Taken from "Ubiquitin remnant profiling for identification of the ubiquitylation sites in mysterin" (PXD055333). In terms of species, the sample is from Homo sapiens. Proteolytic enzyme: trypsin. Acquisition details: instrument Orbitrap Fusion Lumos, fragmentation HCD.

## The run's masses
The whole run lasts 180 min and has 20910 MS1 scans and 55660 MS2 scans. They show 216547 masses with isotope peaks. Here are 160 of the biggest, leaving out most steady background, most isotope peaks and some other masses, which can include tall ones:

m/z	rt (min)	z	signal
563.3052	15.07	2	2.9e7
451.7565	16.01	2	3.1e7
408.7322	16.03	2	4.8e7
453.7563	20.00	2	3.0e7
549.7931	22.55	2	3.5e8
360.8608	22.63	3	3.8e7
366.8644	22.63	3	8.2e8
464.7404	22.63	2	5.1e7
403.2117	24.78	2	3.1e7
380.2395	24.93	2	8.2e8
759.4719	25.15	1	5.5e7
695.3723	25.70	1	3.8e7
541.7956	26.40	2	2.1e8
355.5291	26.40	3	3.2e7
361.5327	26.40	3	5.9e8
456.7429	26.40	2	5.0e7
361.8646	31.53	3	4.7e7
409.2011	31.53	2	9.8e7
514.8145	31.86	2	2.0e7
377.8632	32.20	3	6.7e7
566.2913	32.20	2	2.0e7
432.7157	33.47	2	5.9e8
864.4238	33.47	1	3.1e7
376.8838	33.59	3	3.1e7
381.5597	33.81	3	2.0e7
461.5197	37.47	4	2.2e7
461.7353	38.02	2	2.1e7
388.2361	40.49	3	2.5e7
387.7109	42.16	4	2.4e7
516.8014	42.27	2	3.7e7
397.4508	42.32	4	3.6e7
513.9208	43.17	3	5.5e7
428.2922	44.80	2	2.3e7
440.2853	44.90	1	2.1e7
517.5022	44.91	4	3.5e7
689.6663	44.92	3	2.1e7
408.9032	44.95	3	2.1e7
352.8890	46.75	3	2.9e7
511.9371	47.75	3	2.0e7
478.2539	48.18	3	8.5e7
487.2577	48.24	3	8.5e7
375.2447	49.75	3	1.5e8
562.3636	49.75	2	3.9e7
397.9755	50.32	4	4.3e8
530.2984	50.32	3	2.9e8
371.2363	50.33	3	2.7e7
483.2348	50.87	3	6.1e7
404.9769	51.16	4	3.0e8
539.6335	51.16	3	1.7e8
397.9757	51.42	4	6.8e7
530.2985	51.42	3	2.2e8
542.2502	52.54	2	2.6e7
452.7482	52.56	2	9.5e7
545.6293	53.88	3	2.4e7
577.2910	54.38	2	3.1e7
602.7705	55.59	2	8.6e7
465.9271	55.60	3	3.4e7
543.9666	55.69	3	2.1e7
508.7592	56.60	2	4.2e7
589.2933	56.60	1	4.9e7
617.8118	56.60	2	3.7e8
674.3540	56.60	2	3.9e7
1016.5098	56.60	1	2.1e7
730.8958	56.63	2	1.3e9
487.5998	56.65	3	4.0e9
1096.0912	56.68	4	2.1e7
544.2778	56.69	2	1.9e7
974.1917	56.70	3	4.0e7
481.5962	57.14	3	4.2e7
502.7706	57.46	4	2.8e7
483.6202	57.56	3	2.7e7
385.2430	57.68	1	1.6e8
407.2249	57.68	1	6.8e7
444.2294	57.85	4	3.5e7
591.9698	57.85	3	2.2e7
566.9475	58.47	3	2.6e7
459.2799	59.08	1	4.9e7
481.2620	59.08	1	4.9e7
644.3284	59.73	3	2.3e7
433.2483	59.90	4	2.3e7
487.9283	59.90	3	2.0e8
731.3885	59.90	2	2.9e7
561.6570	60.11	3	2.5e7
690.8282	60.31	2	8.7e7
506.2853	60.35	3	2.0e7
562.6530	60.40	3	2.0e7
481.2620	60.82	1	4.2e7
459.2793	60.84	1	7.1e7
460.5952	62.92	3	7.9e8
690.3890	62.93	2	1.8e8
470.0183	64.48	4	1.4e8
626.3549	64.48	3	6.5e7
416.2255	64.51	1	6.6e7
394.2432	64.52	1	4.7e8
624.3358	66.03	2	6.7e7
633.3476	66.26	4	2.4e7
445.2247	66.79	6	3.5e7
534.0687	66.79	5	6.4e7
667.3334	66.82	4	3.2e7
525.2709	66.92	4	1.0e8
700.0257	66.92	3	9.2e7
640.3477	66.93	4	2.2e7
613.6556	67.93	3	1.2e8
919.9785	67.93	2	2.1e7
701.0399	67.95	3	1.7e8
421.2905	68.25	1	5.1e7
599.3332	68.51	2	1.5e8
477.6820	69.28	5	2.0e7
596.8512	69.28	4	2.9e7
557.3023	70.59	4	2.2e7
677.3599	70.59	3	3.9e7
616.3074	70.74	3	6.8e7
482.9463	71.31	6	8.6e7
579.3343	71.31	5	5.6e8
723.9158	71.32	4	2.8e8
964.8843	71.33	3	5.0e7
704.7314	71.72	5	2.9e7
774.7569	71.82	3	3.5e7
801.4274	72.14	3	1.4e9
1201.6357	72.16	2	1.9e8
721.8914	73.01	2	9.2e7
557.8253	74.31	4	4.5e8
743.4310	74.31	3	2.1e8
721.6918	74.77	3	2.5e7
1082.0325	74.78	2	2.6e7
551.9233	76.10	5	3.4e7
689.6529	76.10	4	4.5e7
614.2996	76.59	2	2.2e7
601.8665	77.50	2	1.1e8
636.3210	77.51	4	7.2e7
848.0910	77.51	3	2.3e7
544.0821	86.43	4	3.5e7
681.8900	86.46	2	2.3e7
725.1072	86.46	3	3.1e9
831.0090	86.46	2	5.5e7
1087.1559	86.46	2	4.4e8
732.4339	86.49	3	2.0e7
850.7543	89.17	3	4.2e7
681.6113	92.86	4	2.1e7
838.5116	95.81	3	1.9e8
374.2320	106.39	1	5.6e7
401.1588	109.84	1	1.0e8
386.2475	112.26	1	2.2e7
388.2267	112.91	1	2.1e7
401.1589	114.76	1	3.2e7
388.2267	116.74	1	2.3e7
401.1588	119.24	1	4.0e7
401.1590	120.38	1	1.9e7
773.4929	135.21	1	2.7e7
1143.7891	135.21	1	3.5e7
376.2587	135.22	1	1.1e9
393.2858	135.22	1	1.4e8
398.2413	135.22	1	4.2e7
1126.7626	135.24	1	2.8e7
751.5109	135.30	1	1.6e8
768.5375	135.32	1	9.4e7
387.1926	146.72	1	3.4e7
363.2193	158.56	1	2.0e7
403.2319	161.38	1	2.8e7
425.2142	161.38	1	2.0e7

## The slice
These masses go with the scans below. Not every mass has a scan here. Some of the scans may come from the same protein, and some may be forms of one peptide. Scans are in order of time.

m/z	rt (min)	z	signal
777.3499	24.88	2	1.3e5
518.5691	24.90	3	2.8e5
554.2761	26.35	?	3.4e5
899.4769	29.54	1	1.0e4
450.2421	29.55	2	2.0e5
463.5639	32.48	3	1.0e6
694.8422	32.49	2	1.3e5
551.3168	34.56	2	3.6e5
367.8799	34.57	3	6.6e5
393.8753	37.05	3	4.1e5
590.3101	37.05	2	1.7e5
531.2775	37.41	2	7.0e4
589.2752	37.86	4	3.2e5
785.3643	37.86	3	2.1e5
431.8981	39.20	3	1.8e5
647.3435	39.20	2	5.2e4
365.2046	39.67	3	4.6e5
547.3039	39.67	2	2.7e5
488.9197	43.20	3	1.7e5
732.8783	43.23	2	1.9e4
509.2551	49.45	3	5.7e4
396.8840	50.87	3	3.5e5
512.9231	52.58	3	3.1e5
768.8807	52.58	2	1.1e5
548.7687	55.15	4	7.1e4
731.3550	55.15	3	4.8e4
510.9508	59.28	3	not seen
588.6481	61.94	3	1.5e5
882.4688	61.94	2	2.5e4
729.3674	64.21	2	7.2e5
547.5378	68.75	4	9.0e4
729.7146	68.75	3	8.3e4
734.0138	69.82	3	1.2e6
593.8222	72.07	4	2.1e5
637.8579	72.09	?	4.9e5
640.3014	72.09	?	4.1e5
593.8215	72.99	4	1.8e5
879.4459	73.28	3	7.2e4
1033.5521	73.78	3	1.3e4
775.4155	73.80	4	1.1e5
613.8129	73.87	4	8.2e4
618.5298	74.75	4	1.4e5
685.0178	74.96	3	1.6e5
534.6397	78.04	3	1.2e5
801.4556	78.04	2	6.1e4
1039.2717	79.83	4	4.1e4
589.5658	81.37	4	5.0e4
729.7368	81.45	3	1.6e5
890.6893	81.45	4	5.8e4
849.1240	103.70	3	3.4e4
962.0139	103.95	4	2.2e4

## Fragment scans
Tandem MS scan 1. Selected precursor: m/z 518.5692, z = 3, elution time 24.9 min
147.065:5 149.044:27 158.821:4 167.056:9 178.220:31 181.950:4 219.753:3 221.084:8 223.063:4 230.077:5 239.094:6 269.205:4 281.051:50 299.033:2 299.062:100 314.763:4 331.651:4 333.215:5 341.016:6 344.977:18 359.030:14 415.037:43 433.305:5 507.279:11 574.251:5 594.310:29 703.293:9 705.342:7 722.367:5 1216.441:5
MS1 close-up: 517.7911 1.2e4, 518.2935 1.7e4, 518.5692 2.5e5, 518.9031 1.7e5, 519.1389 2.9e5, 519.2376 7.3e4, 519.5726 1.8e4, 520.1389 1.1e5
Fragment annotation:
333.215  y3
507.279  y5
594.310  y6
722.367  y7
230.077  b2
574.251  b5
703.293  b6
705.342  y7-NH3
Interpretation: NDKSEEEQSSSSVK 0.99

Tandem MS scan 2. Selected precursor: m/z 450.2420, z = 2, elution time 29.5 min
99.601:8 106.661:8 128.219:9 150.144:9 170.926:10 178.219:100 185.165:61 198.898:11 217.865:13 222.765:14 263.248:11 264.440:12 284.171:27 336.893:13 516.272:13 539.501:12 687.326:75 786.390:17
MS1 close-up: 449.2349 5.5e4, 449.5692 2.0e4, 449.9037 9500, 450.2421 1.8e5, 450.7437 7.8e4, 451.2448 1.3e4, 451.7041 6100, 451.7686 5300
Fragment annotation:
284.171  y2
687.326  y6
786.390  y7
185.165  a2
Interpretation: IVGC[Carbamidomethyl]SVHK 0.90

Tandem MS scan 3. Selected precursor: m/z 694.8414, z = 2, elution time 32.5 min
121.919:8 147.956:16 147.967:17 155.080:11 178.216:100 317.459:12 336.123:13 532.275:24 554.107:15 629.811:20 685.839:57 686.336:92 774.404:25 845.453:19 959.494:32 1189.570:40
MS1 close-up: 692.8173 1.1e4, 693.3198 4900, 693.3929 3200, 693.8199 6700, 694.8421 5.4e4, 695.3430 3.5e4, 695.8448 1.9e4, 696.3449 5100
Fragment annotation:
532.275  y4
774.404  y5
845.453  y6
959.494  y7
1189.570  y9
685.839  p-H2O 2+
686.336  p-NH3 2+
Interpretation: QATENAK[GG]EEVR 0.99

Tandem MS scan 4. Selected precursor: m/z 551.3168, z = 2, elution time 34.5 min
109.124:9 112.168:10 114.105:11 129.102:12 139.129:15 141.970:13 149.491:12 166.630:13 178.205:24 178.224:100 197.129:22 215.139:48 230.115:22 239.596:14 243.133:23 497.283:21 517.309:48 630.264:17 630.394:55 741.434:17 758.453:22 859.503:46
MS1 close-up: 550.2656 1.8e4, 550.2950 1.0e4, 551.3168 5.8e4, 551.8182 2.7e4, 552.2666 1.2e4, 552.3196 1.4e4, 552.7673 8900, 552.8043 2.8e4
Fragment annotation:
517.309  y3
630.394  y4
758.453  y5
859.503  y6
243.133  b2
129.102  y1-H2O
215.139  a2
230.115  int. TQ
Interpretation: ELTQIK[GG]QK 0.90 or ELTQIKQK[GG] 0.05

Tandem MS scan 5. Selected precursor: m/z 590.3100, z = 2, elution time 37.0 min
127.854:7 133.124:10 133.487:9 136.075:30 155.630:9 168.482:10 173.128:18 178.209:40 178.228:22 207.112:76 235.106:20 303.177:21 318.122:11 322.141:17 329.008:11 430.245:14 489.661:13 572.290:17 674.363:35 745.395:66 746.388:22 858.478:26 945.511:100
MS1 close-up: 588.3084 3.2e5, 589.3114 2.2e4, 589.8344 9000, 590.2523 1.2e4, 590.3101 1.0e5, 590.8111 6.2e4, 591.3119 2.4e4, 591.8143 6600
Fragment annotation:
303.177  y2
674.363  y4
745.395  y5
858.478  y6
945.511  y7
235.106  b2
322.141  b3
207.112  a2
136.075  immonium Y
Interpretation: AYSLAK[GG]EQR 0.99

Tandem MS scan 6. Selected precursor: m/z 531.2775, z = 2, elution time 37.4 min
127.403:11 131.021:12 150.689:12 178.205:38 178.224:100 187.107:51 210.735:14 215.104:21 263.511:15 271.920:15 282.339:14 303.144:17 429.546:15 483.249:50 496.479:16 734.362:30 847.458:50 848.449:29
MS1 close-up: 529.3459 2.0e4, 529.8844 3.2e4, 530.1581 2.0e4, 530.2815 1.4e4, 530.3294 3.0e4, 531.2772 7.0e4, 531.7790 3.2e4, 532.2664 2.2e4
Fragment annotation:
734.362  y5
847.458  y6
215.104  b2
187.107  a2
Interpretation: DVLSEK[GG]EK 0.70 or DVLSEKEK[GG] 0.15

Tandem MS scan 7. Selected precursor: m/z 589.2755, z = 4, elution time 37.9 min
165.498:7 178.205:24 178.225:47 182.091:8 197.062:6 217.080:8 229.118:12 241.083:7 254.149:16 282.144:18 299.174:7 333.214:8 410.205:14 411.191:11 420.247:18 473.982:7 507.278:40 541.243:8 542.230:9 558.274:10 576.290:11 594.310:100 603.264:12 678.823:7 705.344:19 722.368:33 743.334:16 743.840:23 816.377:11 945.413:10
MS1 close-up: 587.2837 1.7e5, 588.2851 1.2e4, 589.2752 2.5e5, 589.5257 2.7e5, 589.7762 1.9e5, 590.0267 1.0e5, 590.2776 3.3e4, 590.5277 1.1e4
Fragment annotation:
333.214  y3
420.247  y4
507.278  y5
594.310  y6
722.368  y7
299.174  b3
705.344  y7-NH3
182.091  b2-H2O
282.144  b3-NH3
410.205  b4-H2O
411.191  b4-NH3
541.243  b5-H2O
542.230  b5-NH3
743.334  b12-H2O 2+
229.118  int. VE
743.840  b12-H2O 2+ 13C
Interpretation: QAVEMK[GG]NDKSEEEQSSSSVK 0.45 or QAVEMKNDK[GG]SEEEQSSSSVK 0.40

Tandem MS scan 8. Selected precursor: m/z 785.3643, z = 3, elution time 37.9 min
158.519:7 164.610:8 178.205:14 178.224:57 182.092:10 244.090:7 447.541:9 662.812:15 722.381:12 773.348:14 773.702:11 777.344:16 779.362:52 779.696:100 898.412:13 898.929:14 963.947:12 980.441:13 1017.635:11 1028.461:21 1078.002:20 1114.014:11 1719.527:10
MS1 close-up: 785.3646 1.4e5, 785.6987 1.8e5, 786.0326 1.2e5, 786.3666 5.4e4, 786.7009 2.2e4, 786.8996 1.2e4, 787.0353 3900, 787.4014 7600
Fragment annotation:
722.381  y7
980.441  y9
662.812  y12 2+
777.344  y14 2+
898.412  y15 2+
963.947  y16 2+
1028.461  y17 2+
1078.002  y18 2+
182.092  b2-H2O
779.362  p-H2O 3+
779.696  p-NH3 3+
Interpretation: QAVEMK[GG]NDKSEEEQSSSSVK 0.90

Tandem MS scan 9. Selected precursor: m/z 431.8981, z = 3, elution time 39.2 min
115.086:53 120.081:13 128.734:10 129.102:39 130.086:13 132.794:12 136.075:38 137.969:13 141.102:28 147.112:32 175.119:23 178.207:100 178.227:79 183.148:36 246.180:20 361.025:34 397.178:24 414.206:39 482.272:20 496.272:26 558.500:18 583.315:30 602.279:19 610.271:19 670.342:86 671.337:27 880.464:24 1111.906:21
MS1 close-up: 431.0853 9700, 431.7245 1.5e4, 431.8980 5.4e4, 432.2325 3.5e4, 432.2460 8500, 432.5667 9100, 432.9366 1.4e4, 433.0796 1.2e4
Fragment annotation:
147.112  y1
246.180  y2
496.272  y4
583.315  y5
670.342  y6
880.464  y8
414.206  b3
129.102  y1-H2O
130.086  y1-NH3
397.178  b3-NH3
136.075  immonium Y
Interpretation: NGK[GG]PISSSYVK 0.99

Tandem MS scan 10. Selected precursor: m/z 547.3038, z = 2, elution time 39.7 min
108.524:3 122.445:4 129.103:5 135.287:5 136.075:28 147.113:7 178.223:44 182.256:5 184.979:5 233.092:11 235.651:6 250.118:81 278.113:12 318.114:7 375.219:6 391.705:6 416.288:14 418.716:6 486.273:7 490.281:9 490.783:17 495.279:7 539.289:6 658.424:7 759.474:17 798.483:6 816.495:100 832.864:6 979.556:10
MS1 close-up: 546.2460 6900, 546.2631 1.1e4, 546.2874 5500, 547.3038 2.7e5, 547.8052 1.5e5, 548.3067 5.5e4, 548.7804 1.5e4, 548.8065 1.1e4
Fragment annotation:
147.113  y1
416.288  y4
658.424  y5
759.474  y6
816.495  y7
979.556  y8
490.281  y8 2+
278.113  b2
129.103  y1-H2O
798.483  y7-H2O
250.118  a2
136.075  immonium Y
Interpretation: NYGTK[GG]LGVK 0.99

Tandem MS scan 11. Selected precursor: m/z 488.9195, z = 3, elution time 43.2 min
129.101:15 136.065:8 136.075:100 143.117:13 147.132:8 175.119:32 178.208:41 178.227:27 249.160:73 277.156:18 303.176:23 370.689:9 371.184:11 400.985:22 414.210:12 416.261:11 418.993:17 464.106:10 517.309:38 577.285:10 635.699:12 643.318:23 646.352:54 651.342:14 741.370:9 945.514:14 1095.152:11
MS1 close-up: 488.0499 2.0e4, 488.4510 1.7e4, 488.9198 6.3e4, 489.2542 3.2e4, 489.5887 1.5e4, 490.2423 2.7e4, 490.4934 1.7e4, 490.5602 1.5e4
Fragment annotation:
175.119  y1
303.176  y2
416.261  y3
517.309  y4
646.352  y5
945.514  y7
651.342  y10 2+
277.156  b2
249.160  a2
414.210  int. NGK[GG]
136.075  immonium Y
Interpretation: YLENGK[GG]ETLQR 0.99

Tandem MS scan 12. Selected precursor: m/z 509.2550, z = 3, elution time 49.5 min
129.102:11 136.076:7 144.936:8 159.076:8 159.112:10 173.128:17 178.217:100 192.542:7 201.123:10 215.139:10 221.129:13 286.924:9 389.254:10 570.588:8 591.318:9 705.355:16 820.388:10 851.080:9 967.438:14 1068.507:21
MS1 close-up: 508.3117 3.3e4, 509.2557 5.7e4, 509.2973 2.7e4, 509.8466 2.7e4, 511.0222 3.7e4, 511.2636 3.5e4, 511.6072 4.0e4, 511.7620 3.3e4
Fragment annotation:
389.254  y2
591.318  y4
705.355  y5
820.388  y6
967.438  y7
1068.507  y8
159.076  b2
129.102  y1-H2O
Interpretation: ASVSITFDNSDK[GG]K 0.98

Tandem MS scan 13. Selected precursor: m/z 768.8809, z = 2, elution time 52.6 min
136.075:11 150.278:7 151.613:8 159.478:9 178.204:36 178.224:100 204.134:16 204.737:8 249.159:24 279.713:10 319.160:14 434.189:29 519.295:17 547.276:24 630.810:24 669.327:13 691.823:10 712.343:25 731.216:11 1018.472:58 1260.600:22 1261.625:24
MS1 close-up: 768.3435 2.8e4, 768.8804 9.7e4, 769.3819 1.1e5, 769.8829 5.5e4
Fragment annotation:
204.134  y2
319.160  y3
434.189  y4
547.276  y5
1018.472  y9
1260.600  y10
630.810  y10 2+
712.343  y11 2+
519.295  b3
249.159  a2
136.075  immonium Y
Interpretation: LYK[GG]DDQLLDDGK 0.99

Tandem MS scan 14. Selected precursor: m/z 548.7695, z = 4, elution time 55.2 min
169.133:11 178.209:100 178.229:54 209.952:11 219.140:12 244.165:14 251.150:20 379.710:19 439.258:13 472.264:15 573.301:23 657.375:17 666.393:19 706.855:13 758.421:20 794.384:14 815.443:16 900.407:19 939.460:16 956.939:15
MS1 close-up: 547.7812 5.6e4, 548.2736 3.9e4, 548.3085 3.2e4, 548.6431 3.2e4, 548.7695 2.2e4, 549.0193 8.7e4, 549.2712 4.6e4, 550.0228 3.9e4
Fragment annotation:
244.165  y2
573.301  y5
815.443  y6
251.150  b2
794.384  b7
Interpretation: HLFGQPNSAYDFK[GG]TNNPK 0.90

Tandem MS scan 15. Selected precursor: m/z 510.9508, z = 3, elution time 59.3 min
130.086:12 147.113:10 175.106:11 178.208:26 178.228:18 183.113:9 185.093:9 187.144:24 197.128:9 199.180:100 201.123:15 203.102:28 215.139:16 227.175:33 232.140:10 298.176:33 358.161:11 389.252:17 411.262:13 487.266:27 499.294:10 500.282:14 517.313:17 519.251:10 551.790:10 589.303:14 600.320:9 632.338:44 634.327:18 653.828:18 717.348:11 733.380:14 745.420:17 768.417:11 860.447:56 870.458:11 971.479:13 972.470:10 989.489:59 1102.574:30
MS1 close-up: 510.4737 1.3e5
Fragment annotation:
147.113  y1
389.252  y2
517.313  y3
632.338  y4
745.420  y5
860.447  y6
989.489  y7
1102.574  y8
551.790  y8 2+
227.175  b2
130.086  y1-NH3
500.282  y3-NH3
971.479  y7-H2O
972.470  y7-NH3
411.262  b4-H2O
768.417  b7-H2O
199.180  a2
175.106  int. TT-CO
185.093  int. TT-H2O
187.144  int. LT-CO
197.128  int. LT-H2O
203.102  int. TT
215.139  int. LT
358.161  int. IED
Interpretation: ILTTIEDLDQK[GG]K 0.99

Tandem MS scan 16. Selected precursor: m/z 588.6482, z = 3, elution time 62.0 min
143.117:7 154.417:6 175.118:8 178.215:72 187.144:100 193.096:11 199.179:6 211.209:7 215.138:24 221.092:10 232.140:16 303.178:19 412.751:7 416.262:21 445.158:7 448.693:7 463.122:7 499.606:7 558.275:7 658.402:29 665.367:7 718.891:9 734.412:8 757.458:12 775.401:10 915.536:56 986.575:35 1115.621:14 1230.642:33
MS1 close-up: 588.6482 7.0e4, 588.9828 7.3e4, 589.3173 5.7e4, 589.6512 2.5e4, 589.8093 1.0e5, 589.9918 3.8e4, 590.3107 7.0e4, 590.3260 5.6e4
Fragment annotation:
175.118  y1
232.140  y2
303.178  y3
416.262  y4
658.402  y5
757.458  y6
915.536  y8
986.575  y9
1115.621  y10
1230.642  y11
665.367  y12 2+
775.401  y14 2+
215.138  b2
187.144  a2
193.096  int. GY-CO
221.092  int. GY
Interpretation: TLGYVDEAGTVK[GG]LAGR 0.99

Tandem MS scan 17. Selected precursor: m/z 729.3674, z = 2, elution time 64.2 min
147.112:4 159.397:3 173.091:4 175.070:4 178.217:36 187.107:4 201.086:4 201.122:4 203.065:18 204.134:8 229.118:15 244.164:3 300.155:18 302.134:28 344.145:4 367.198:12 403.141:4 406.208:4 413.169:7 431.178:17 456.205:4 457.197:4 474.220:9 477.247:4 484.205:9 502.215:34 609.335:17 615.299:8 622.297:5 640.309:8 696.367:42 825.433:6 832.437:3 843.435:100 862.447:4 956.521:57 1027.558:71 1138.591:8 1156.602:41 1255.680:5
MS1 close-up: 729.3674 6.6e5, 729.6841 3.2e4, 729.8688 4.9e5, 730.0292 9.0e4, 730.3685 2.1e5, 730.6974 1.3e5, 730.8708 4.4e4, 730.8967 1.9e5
Fragment annotation:
147.112  y1
204.134  y2
367.198  y3
609.335  y4
696.367  y5
843.435  y6
956.521  y7
1027.558  y8
1156.602  y9
1255.680  y10
203.065  b2
302.134  b3
431.178  b4
502.215  b5
615.299  b6
187.107  y2-NH3
825.433  y6-H2O
1138.591  y9-H2O
413.169  b4-H2O
484.205  b5-H2O
175.070  a2
474.220  a5
173.091  int. EA-CO
201.086  int. EA
201.122  int. VE-CO
229.118  int. VE
300.155  int. VEA
344.145  int. DVE
406.208  int. K[GG]Y
477.247  int. FSK[GG]
640.309  int. FSK[GG]Y
Interpretation: SDVEAIFSK[GG]YGK 0.99

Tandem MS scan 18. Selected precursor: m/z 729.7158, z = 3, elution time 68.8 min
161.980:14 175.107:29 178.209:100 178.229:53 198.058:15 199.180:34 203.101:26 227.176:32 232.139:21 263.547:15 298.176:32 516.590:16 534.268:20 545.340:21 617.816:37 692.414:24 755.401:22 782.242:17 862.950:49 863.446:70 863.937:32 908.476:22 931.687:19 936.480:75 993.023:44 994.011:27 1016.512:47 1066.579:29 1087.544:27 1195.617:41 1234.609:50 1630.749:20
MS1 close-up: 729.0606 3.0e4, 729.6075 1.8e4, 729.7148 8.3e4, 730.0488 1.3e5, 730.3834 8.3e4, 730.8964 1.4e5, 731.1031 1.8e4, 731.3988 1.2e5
Fragment annotation:
545.340  y4
692.414  y5
1066.579  y9
1195.617  y10
862.950  y14 2+
936.480  y15 2+
993.023  y16 2+
203.101  b2
298.176  b3-H2O
175.107  a2
863.446  y14 2+ 13C
Interpretation: TTIFTDAK[GG]ESSTVFELKR 0.90

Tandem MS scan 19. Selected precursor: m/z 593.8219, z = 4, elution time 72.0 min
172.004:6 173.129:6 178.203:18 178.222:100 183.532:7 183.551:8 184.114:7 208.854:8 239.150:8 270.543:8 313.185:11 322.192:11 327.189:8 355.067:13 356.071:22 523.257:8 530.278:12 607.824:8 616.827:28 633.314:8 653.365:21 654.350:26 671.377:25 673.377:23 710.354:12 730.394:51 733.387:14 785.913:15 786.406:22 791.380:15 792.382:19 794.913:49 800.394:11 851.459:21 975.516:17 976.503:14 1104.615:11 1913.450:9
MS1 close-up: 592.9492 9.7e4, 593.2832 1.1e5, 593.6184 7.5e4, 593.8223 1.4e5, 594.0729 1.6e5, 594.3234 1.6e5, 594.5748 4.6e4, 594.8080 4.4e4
Fragment annotation:
733.387  y5
975.516  y7
616.827  y9 2+
673.377  y10 2+
730.394  y11 2+
794.913  y12 2+
530.278  y12 3+
851.459  y13 2+
671.377  b6
607.824  y9-H2O 2+
785.913  y12-H2O 2+
786.406  y12-NH3 2+
239.150  b2-H2O
653.365  b6-H2O
654.350  b6-NH3
327.189  b6-H2O 2+
Interpretation: QKVDSLLENLEKIEK[GG]EQSK 0.75 or QKVDSLLENLEKIEKEQSK[GG] 0.15

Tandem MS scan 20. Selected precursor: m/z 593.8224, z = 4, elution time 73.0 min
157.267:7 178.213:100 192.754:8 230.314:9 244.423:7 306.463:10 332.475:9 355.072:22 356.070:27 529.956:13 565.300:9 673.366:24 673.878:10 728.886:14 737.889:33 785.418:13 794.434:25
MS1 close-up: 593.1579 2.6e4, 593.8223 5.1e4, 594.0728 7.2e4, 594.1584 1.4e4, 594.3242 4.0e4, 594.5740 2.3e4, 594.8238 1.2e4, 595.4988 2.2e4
Fragment annotation:
673.366  y11 2+
737.889  y12 2+
794.434  y13 2+
529.956  y13 3+
785.418  b6
728.886  y12-H2O 2+
Interpretation: QK[GG]VDSLLENLEKIEKEQSK 0.60

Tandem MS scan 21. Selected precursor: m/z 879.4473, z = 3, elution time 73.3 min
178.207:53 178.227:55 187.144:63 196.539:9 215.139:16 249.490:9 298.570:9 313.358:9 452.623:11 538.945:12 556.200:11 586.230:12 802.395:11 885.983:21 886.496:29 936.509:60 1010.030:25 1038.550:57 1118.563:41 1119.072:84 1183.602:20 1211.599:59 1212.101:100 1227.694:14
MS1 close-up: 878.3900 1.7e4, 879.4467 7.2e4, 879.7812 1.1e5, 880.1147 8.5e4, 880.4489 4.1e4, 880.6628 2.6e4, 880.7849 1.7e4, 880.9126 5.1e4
Fragment annotation:
1227.694  y12
885.983  y17 2+
936.509  y18 2+
1010.030  y19 2+
1038.550  y20 2+
1118.563  y21 2+
1211.599  y23 2+
215.139  b2
187.144  a2
1119.072  y21 2+ 13C
1212.101  y23 2+ 13C
Interpretation: TLGEC[Carbamidomethyl]GFTSQTARPQAPATVGLAFR 0.90

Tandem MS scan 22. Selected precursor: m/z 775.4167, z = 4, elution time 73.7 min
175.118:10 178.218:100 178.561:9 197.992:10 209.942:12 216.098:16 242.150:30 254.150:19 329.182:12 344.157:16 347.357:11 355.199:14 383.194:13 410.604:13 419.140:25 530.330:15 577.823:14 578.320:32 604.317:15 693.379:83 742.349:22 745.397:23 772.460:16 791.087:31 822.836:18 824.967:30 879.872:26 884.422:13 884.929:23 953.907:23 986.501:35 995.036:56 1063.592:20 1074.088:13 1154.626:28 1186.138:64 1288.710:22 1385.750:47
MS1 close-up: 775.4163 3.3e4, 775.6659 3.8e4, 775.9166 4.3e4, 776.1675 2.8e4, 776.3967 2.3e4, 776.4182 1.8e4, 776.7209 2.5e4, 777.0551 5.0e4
Fragment annotation:
175.118  y1
530.330  y4
772.460  y5
1063.592  y7
355.199  y7 3+
1288.710  y9
1385.750  y10
693.379  y10 2+
995.036  y15 2+
1186.138  y19 2+
791.087  y19 3+
254.150  b3-H2O
383.194  b4-NH3
216.098  int. QS
242.150  int. LQ
329.182  int. SLQ
344.157  int. QSQ
604.317  int. PQHQL
Interpretation: ASLQSQLPEGVPQHQLPPQYQK[GG]ILER 0.90

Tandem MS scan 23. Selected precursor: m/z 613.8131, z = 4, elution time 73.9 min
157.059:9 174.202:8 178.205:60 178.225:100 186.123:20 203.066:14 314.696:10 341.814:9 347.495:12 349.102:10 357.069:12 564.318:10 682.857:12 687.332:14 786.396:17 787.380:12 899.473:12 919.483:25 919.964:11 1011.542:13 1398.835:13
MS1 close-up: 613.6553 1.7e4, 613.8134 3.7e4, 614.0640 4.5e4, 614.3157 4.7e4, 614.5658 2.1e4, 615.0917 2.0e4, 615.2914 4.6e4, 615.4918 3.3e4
Fragment annotation:
687.332  y6
786.396  y7
899.473  y8
919.483  y14 2+
1011.542  y16 2+
203.066  b2
Interpretation: SDVEAIFSK[GG]YGK[GG]IVGC[Carbamidomethyl]SVHK 0.35

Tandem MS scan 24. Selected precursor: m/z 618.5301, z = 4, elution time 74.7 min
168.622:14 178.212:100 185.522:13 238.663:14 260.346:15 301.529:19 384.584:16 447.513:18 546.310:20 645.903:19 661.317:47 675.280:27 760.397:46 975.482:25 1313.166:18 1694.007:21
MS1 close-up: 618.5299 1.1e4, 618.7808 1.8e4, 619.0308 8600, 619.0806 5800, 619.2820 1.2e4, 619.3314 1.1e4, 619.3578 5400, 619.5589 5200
Fragment annotation:
546.310  y3
661.317  y4
760.397  y5
975.482  y7
675.280  b5
Interpretation: HDKYMADMDELFSQVDEK[GG]R 0.90

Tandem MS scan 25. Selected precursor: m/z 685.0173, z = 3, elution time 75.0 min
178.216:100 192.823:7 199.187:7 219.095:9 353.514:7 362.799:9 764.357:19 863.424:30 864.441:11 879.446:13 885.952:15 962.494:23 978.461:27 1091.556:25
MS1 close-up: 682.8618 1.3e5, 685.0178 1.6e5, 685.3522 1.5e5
Fragment annotation: no ion series assigned
Interpretation: not identified

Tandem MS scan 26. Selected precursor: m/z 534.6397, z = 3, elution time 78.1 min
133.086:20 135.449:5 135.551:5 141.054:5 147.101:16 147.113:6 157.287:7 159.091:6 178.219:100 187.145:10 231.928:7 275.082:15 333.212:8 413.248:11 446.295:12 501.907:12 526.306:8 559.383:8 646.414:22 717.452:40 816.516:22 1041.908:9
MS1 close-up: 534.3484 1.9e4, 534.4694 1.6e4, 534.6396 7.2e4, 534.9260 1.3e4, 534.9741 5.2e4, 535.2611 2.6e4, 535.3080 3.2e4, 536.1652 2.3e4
Fragment annotation:
147.113  y1
333.212  y3
446.295  y4
559.383  y5
646.414  y6
717.452  y7
816.516  y8
275.082  b2
413.248  int. K[GG]GL
Interpretation: NC[Carbamidomethyl]VK[GG]GLVASLISVK 0.99

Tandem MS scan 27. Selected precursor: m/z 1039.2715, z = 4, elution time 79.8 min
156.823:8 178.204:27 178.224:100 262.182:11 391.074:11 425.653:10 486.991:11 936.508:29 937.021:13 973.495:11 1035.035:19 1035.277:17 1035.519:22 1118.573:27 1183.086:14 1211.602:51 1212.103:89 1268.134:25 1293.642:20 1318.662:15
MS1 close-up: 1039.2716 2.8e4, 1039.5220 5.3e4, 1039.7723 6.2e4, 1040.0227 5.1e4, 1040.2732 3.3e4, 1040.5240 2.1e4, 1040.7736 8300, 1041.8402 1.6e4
Fragment annotation:
936.508  y18 2+
1118.573  y21 2+
1183.086  y22 2+
1211.602  y23 2+
1268.134  y24 2+
1318.662  y25 2+
1212.103  y23 2+ 13C
Interpretation: LYK[GG]DDQLLDDGKTLGEC[Carbamidomethyl]GFTSQTARPQAPATVGLAFR 0.40 or LYKDDQLLDDGK[GG]TLGEC[Carbamidomethyl]GFTSQTARPQAPATVGLAFR 0.15

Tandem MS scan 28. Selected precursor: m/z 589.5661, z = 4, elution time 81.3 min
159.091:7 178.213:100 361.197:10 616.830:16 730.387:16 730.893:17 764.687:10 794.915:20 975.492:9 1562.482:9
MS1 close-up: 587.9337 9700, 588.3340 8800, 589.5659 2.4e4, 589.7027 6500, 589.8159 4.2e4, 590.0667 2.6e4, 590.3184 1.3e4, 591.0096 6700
Fragment annotation:
616.830  y9 2+
730.387  y11 2+
794.915  y12 2+
730.893  y11 2+ 13C
Interpretation: [Gln->pyro-Glu]-QKVDSLLENLEK[GG]IEKEQSK 0.35 or [Gln->pyro-Glu]-QKVDSLLENLEKIEK[GG]EQSK 0.20 or [Gln->pyro-Glu]-QKVDSLLENLEKIEKEQSK[GG] 0.05

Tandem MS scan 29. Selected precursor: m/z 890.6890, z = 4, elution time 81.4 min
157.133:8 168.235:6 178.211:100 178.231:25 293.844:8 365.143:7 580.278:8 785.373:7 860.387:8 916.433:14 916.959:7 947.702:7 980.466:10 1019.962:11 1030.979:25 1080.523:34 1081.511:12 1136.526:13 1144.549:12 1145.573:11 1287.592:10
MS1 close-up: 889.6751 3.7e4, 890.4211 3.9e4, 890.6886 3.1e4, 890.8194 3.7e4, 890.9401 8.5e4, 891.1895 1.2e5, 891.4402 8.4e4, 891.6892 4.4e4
Fragment annotation:
916.433  y15 2+
980.466  y16 2+
1030.979  y17 2+
1080.523  y18 2+
1144.549  y19 2+
157.133  a2
Interpretation: ALLC[Carbamidomethyl]K[GG]STVDGLQVTQLNVDHTTENEDELFR 0.60

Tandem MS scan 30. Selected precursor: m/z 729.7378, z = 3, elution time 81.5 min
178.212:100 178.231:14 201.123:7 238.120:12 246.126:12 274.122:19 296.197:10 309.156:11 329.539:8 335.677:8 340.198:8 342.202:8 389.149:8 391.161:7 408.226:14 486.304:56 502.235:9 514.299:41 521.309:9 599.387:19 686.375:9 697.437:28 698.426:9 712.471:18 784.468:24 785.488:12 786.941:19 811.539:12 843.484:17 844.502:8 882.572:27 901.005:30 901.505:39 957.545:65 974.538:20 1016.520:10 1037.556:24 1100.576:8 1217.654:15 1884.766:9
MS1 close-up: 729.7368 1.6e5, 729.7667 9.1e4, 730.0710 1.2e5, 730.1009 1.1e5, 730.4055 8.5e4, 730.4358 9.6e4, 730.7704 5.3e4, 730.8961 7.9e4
Fragment annotation: no ion series assigned
Interpretation: none found

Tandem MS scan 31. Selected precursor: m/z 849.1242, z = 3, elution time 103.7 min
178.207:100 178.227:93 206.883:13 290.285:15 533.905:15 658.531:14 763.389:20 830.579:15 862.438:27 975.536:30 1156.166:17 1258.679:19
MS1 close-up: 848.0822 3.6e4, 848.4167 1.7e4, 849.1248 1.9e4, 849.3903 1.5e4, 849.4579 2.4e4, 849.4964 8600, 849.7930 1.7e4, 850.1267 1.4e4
Fragment annotation:
763.389  y6
862.438  y7
975.536  y8
1258.679  y11
Interpretation: ATK[GG]ELLSTITDPSVIVMADWLK 0.60

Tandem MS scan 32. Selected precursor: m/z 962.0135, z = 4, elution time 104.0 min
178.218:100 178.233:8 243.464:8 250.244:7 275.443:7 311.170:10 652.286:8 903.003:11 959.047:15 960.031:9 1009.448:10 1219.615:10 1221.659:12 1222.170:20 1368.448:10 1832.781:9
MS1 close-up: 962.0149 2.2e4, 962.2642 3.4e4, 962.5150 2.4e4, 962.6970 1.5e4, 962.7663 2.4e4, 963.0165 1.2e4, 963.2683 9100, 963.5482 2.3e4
Fragment annotation:
1009.448  y10
959.047  b16 2+
1221.659  b22 2+
1222.170  b22 2+ 13C
Interpretation: K[GG]ELKSHIQSLPDLSLLPNVTGGLAPLPSAGDLFSTD 0.30 or KELK[GG]SHIQSLPDLSLLPNVTGGLAPLPSAGDLFSTD 0.25

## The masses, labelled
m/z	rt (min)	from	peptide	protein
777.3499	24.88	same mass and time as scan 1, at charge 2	NDKSEEEQSSSSVK	HNRNPC
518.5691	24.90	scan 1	NDKSEEEQSSSSVK	HNRNPC
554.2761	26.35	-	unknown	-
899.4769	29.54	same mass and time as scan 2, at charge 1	IVGC[Carbamidomethyl]SVHK	HNRNPC (or a close relative)
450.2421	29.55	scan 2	IVGC[Carbamidomethyl]SVHK	HNRNPC (or a close relative)
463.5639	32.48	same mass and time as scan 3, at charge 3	QATENAK[GG]EEVR	EEF1G
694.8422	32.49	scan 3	QATENAK[GG]EEVR	EEF1G
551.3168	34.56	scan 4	ELTQIK[GG]QK (site uncertain)	HNRNPC (or a close relative)
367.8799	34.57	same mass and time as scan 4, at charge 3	ELTQIK[GG]QK (site uncertain)	HNRNPC (or a close relative)
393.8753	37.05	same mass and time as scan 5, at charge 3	AYSLAK[GG]EQR	STUB1
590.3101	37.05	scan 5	AYSLAK[GG]EQR	STUB1
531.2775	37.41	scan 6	DVLSEK[GG]EK (site uncertain)	RPRD1B
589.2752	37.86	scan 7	QAVEMK[GG]NDKSEEEQSSSSVK (site uncertain)	HNRNPC
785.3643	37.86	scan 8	QAVEMK[GG]NDKSEEEQSSSSVK	HNRNPC
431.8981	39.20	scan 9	NGK[GG]PISSSYVK	PFKL
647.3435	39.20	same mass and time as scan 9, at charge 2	NGK[GG]PISSSYVK	PFKL
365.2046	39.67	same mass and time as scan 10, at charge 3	NYGTK[GG]LGVK	PFKL
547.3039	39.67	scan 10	NYGTK[GG]LGVK	PFKL
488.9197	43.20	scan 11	YLENGK[GG]ETLQR	HLA-C (or a close relative)
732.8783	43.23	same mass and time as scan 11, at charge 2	YLENGK[GG]ETLQR	HLA-C (or a close relative)
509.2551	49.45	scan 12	ASVSITFDNSDK[GG]K	SMC2
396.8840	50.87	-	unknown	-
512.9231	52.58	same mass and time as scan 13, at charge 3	LYK[GG]DDQLLDDGK	ELOB
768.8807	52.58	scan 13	LYK[GG]DDQLLDDGK	ELOB
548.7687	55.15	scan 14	HLFGQPNSAYDFK[GG]TNNPK	SMC2
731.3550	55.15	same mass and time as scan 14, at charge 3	HLFGQPNSAYDFK[GG]TNNPK	SMC2
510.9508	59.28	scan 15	ILTTIEDLDQK[GG]K	SMC2
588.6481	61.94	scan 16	TLGYVDEAGTVK[GG]LAGR	SKIC2
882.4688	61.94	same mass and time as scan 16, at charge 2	TLGYVDEAGTVK[GG]LAGR	SKIC2
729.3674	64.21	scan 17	SDVEAIFSK[GG]YGK	HNRNPC (or a close relative)
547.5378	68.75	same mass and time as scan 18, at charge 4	TTIFTDAK[GG]ESSTVFELKR	ELOB
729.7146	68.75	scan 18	TTIFTDAK[GG]ESSTVFELKR	ELOB
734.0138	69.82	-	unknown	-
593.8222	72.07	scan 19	QKVDSLLENLEKIEK[GG]EQSK (site uncertain)	HNRNPC (or a close relative)
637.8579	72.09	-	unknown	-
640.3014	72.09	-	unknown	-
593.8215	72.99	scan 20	QK[GG]VDSLLENLEKIEKEQSK (uncertain)	HNRNPC (or a close relative), if the peptide is right
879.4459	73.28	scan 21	TLGEC[Carbamidomethyl]GFTSQTARPQAPATVGLAFR	ELOB
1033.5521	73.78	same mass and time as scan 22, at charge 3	ASLQSQLPEGVPQHQLPPQYQK[GG]ILER	TAB1
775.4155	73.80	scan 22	ASLQSQLPEGVPQHQLPPQYQK[GG]ILER	TAB1
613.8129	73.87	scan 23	SDVEAIFSK[GG]YGK[GG]IVGC[Carbamidomethyl]SVHK (only a guess)	HNRNPC, if the peptide is right
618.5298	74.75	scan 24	HDKYMADMDELFSQVDEK[GG]R	STUB1
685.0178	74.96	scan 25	unknown	-
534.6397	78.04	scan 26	NC[Carbamidomethyl]VK[GG]GLVASLISVK	SMC2
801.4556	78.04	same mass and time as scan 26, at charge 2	NC[Carbamidomethyl]VK[GG]GLVASLISVK	SMC2
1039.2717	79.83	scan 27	LYK[GG]DDQLLDDGKTLGEC[Carbamidomethyl]GFTSQTARPQAPATVGLAFR (only a guess)	ELOB, if the peptide is right
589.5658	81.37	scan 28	[Gln->pyro-Glu]-QKVDSLLENLEK[GG]IEKEQSK (only a guess)	HNRNPC (or a close relative), if the peptide is right
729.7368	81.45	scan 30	unknown	-
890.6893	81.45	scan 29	ALLC[Carbamidomethyl]K[GG]STVDGLQVTQLNVDHTTENEDELFR (uncertain)	TAB1, if the peptide is right
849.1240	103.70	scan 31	ATK[GG]ELLSTITDPSVIVMADWLK (uncertain)	OSBPL8, if the peptide is right
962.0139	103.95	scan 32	K[GG]ELKSHIQSLPDLSLLPNVTGGLAPLPSAGDLFSTD (only a guess)	RPRD1B, if the peptide is right

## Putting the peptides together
- Scans 1, 2, 4, 7, 8, 17 and 19: 6 peptides of Heterogeneous nuclear ribonucleoproteins C1/C2 (HNRNPC, P07910). These scans cover residues 31-50 and 199-243 of its 306 residues. 4 of the peptides could also come from a close relative. Scans 20, 23 and 28 may belong here too.
- Scans 5 and 24: 2 peptides of E3 ubiquitin-protein ligase CHIP (STUB1, Q9UNE7). These scans cover residues 120-128 and 204-222 of its 303 residues.
- Scans 9 and 10: 2 peptides of ATP-dependent 6-phosphofructokinase, liver type (PFKL, P17858). These scans cover residues 270-280 and 673-681 of its 780 residues.
- Scans 12, 14, 15 and 26: 4 peptides of Structural maintenance of chromosomes protein 2 (SMC2, O95347). These scans cover residues 77-89, 520-533, 946-963 and 1015-1026 of its 1197 residues.
- Scans 13, 18 and 21: 3 peptides of Elongin-B (ELOB, Q15370). These scans cover residues 12-29 and 44-80 of its 118 residues. Scan 27 may belong here too.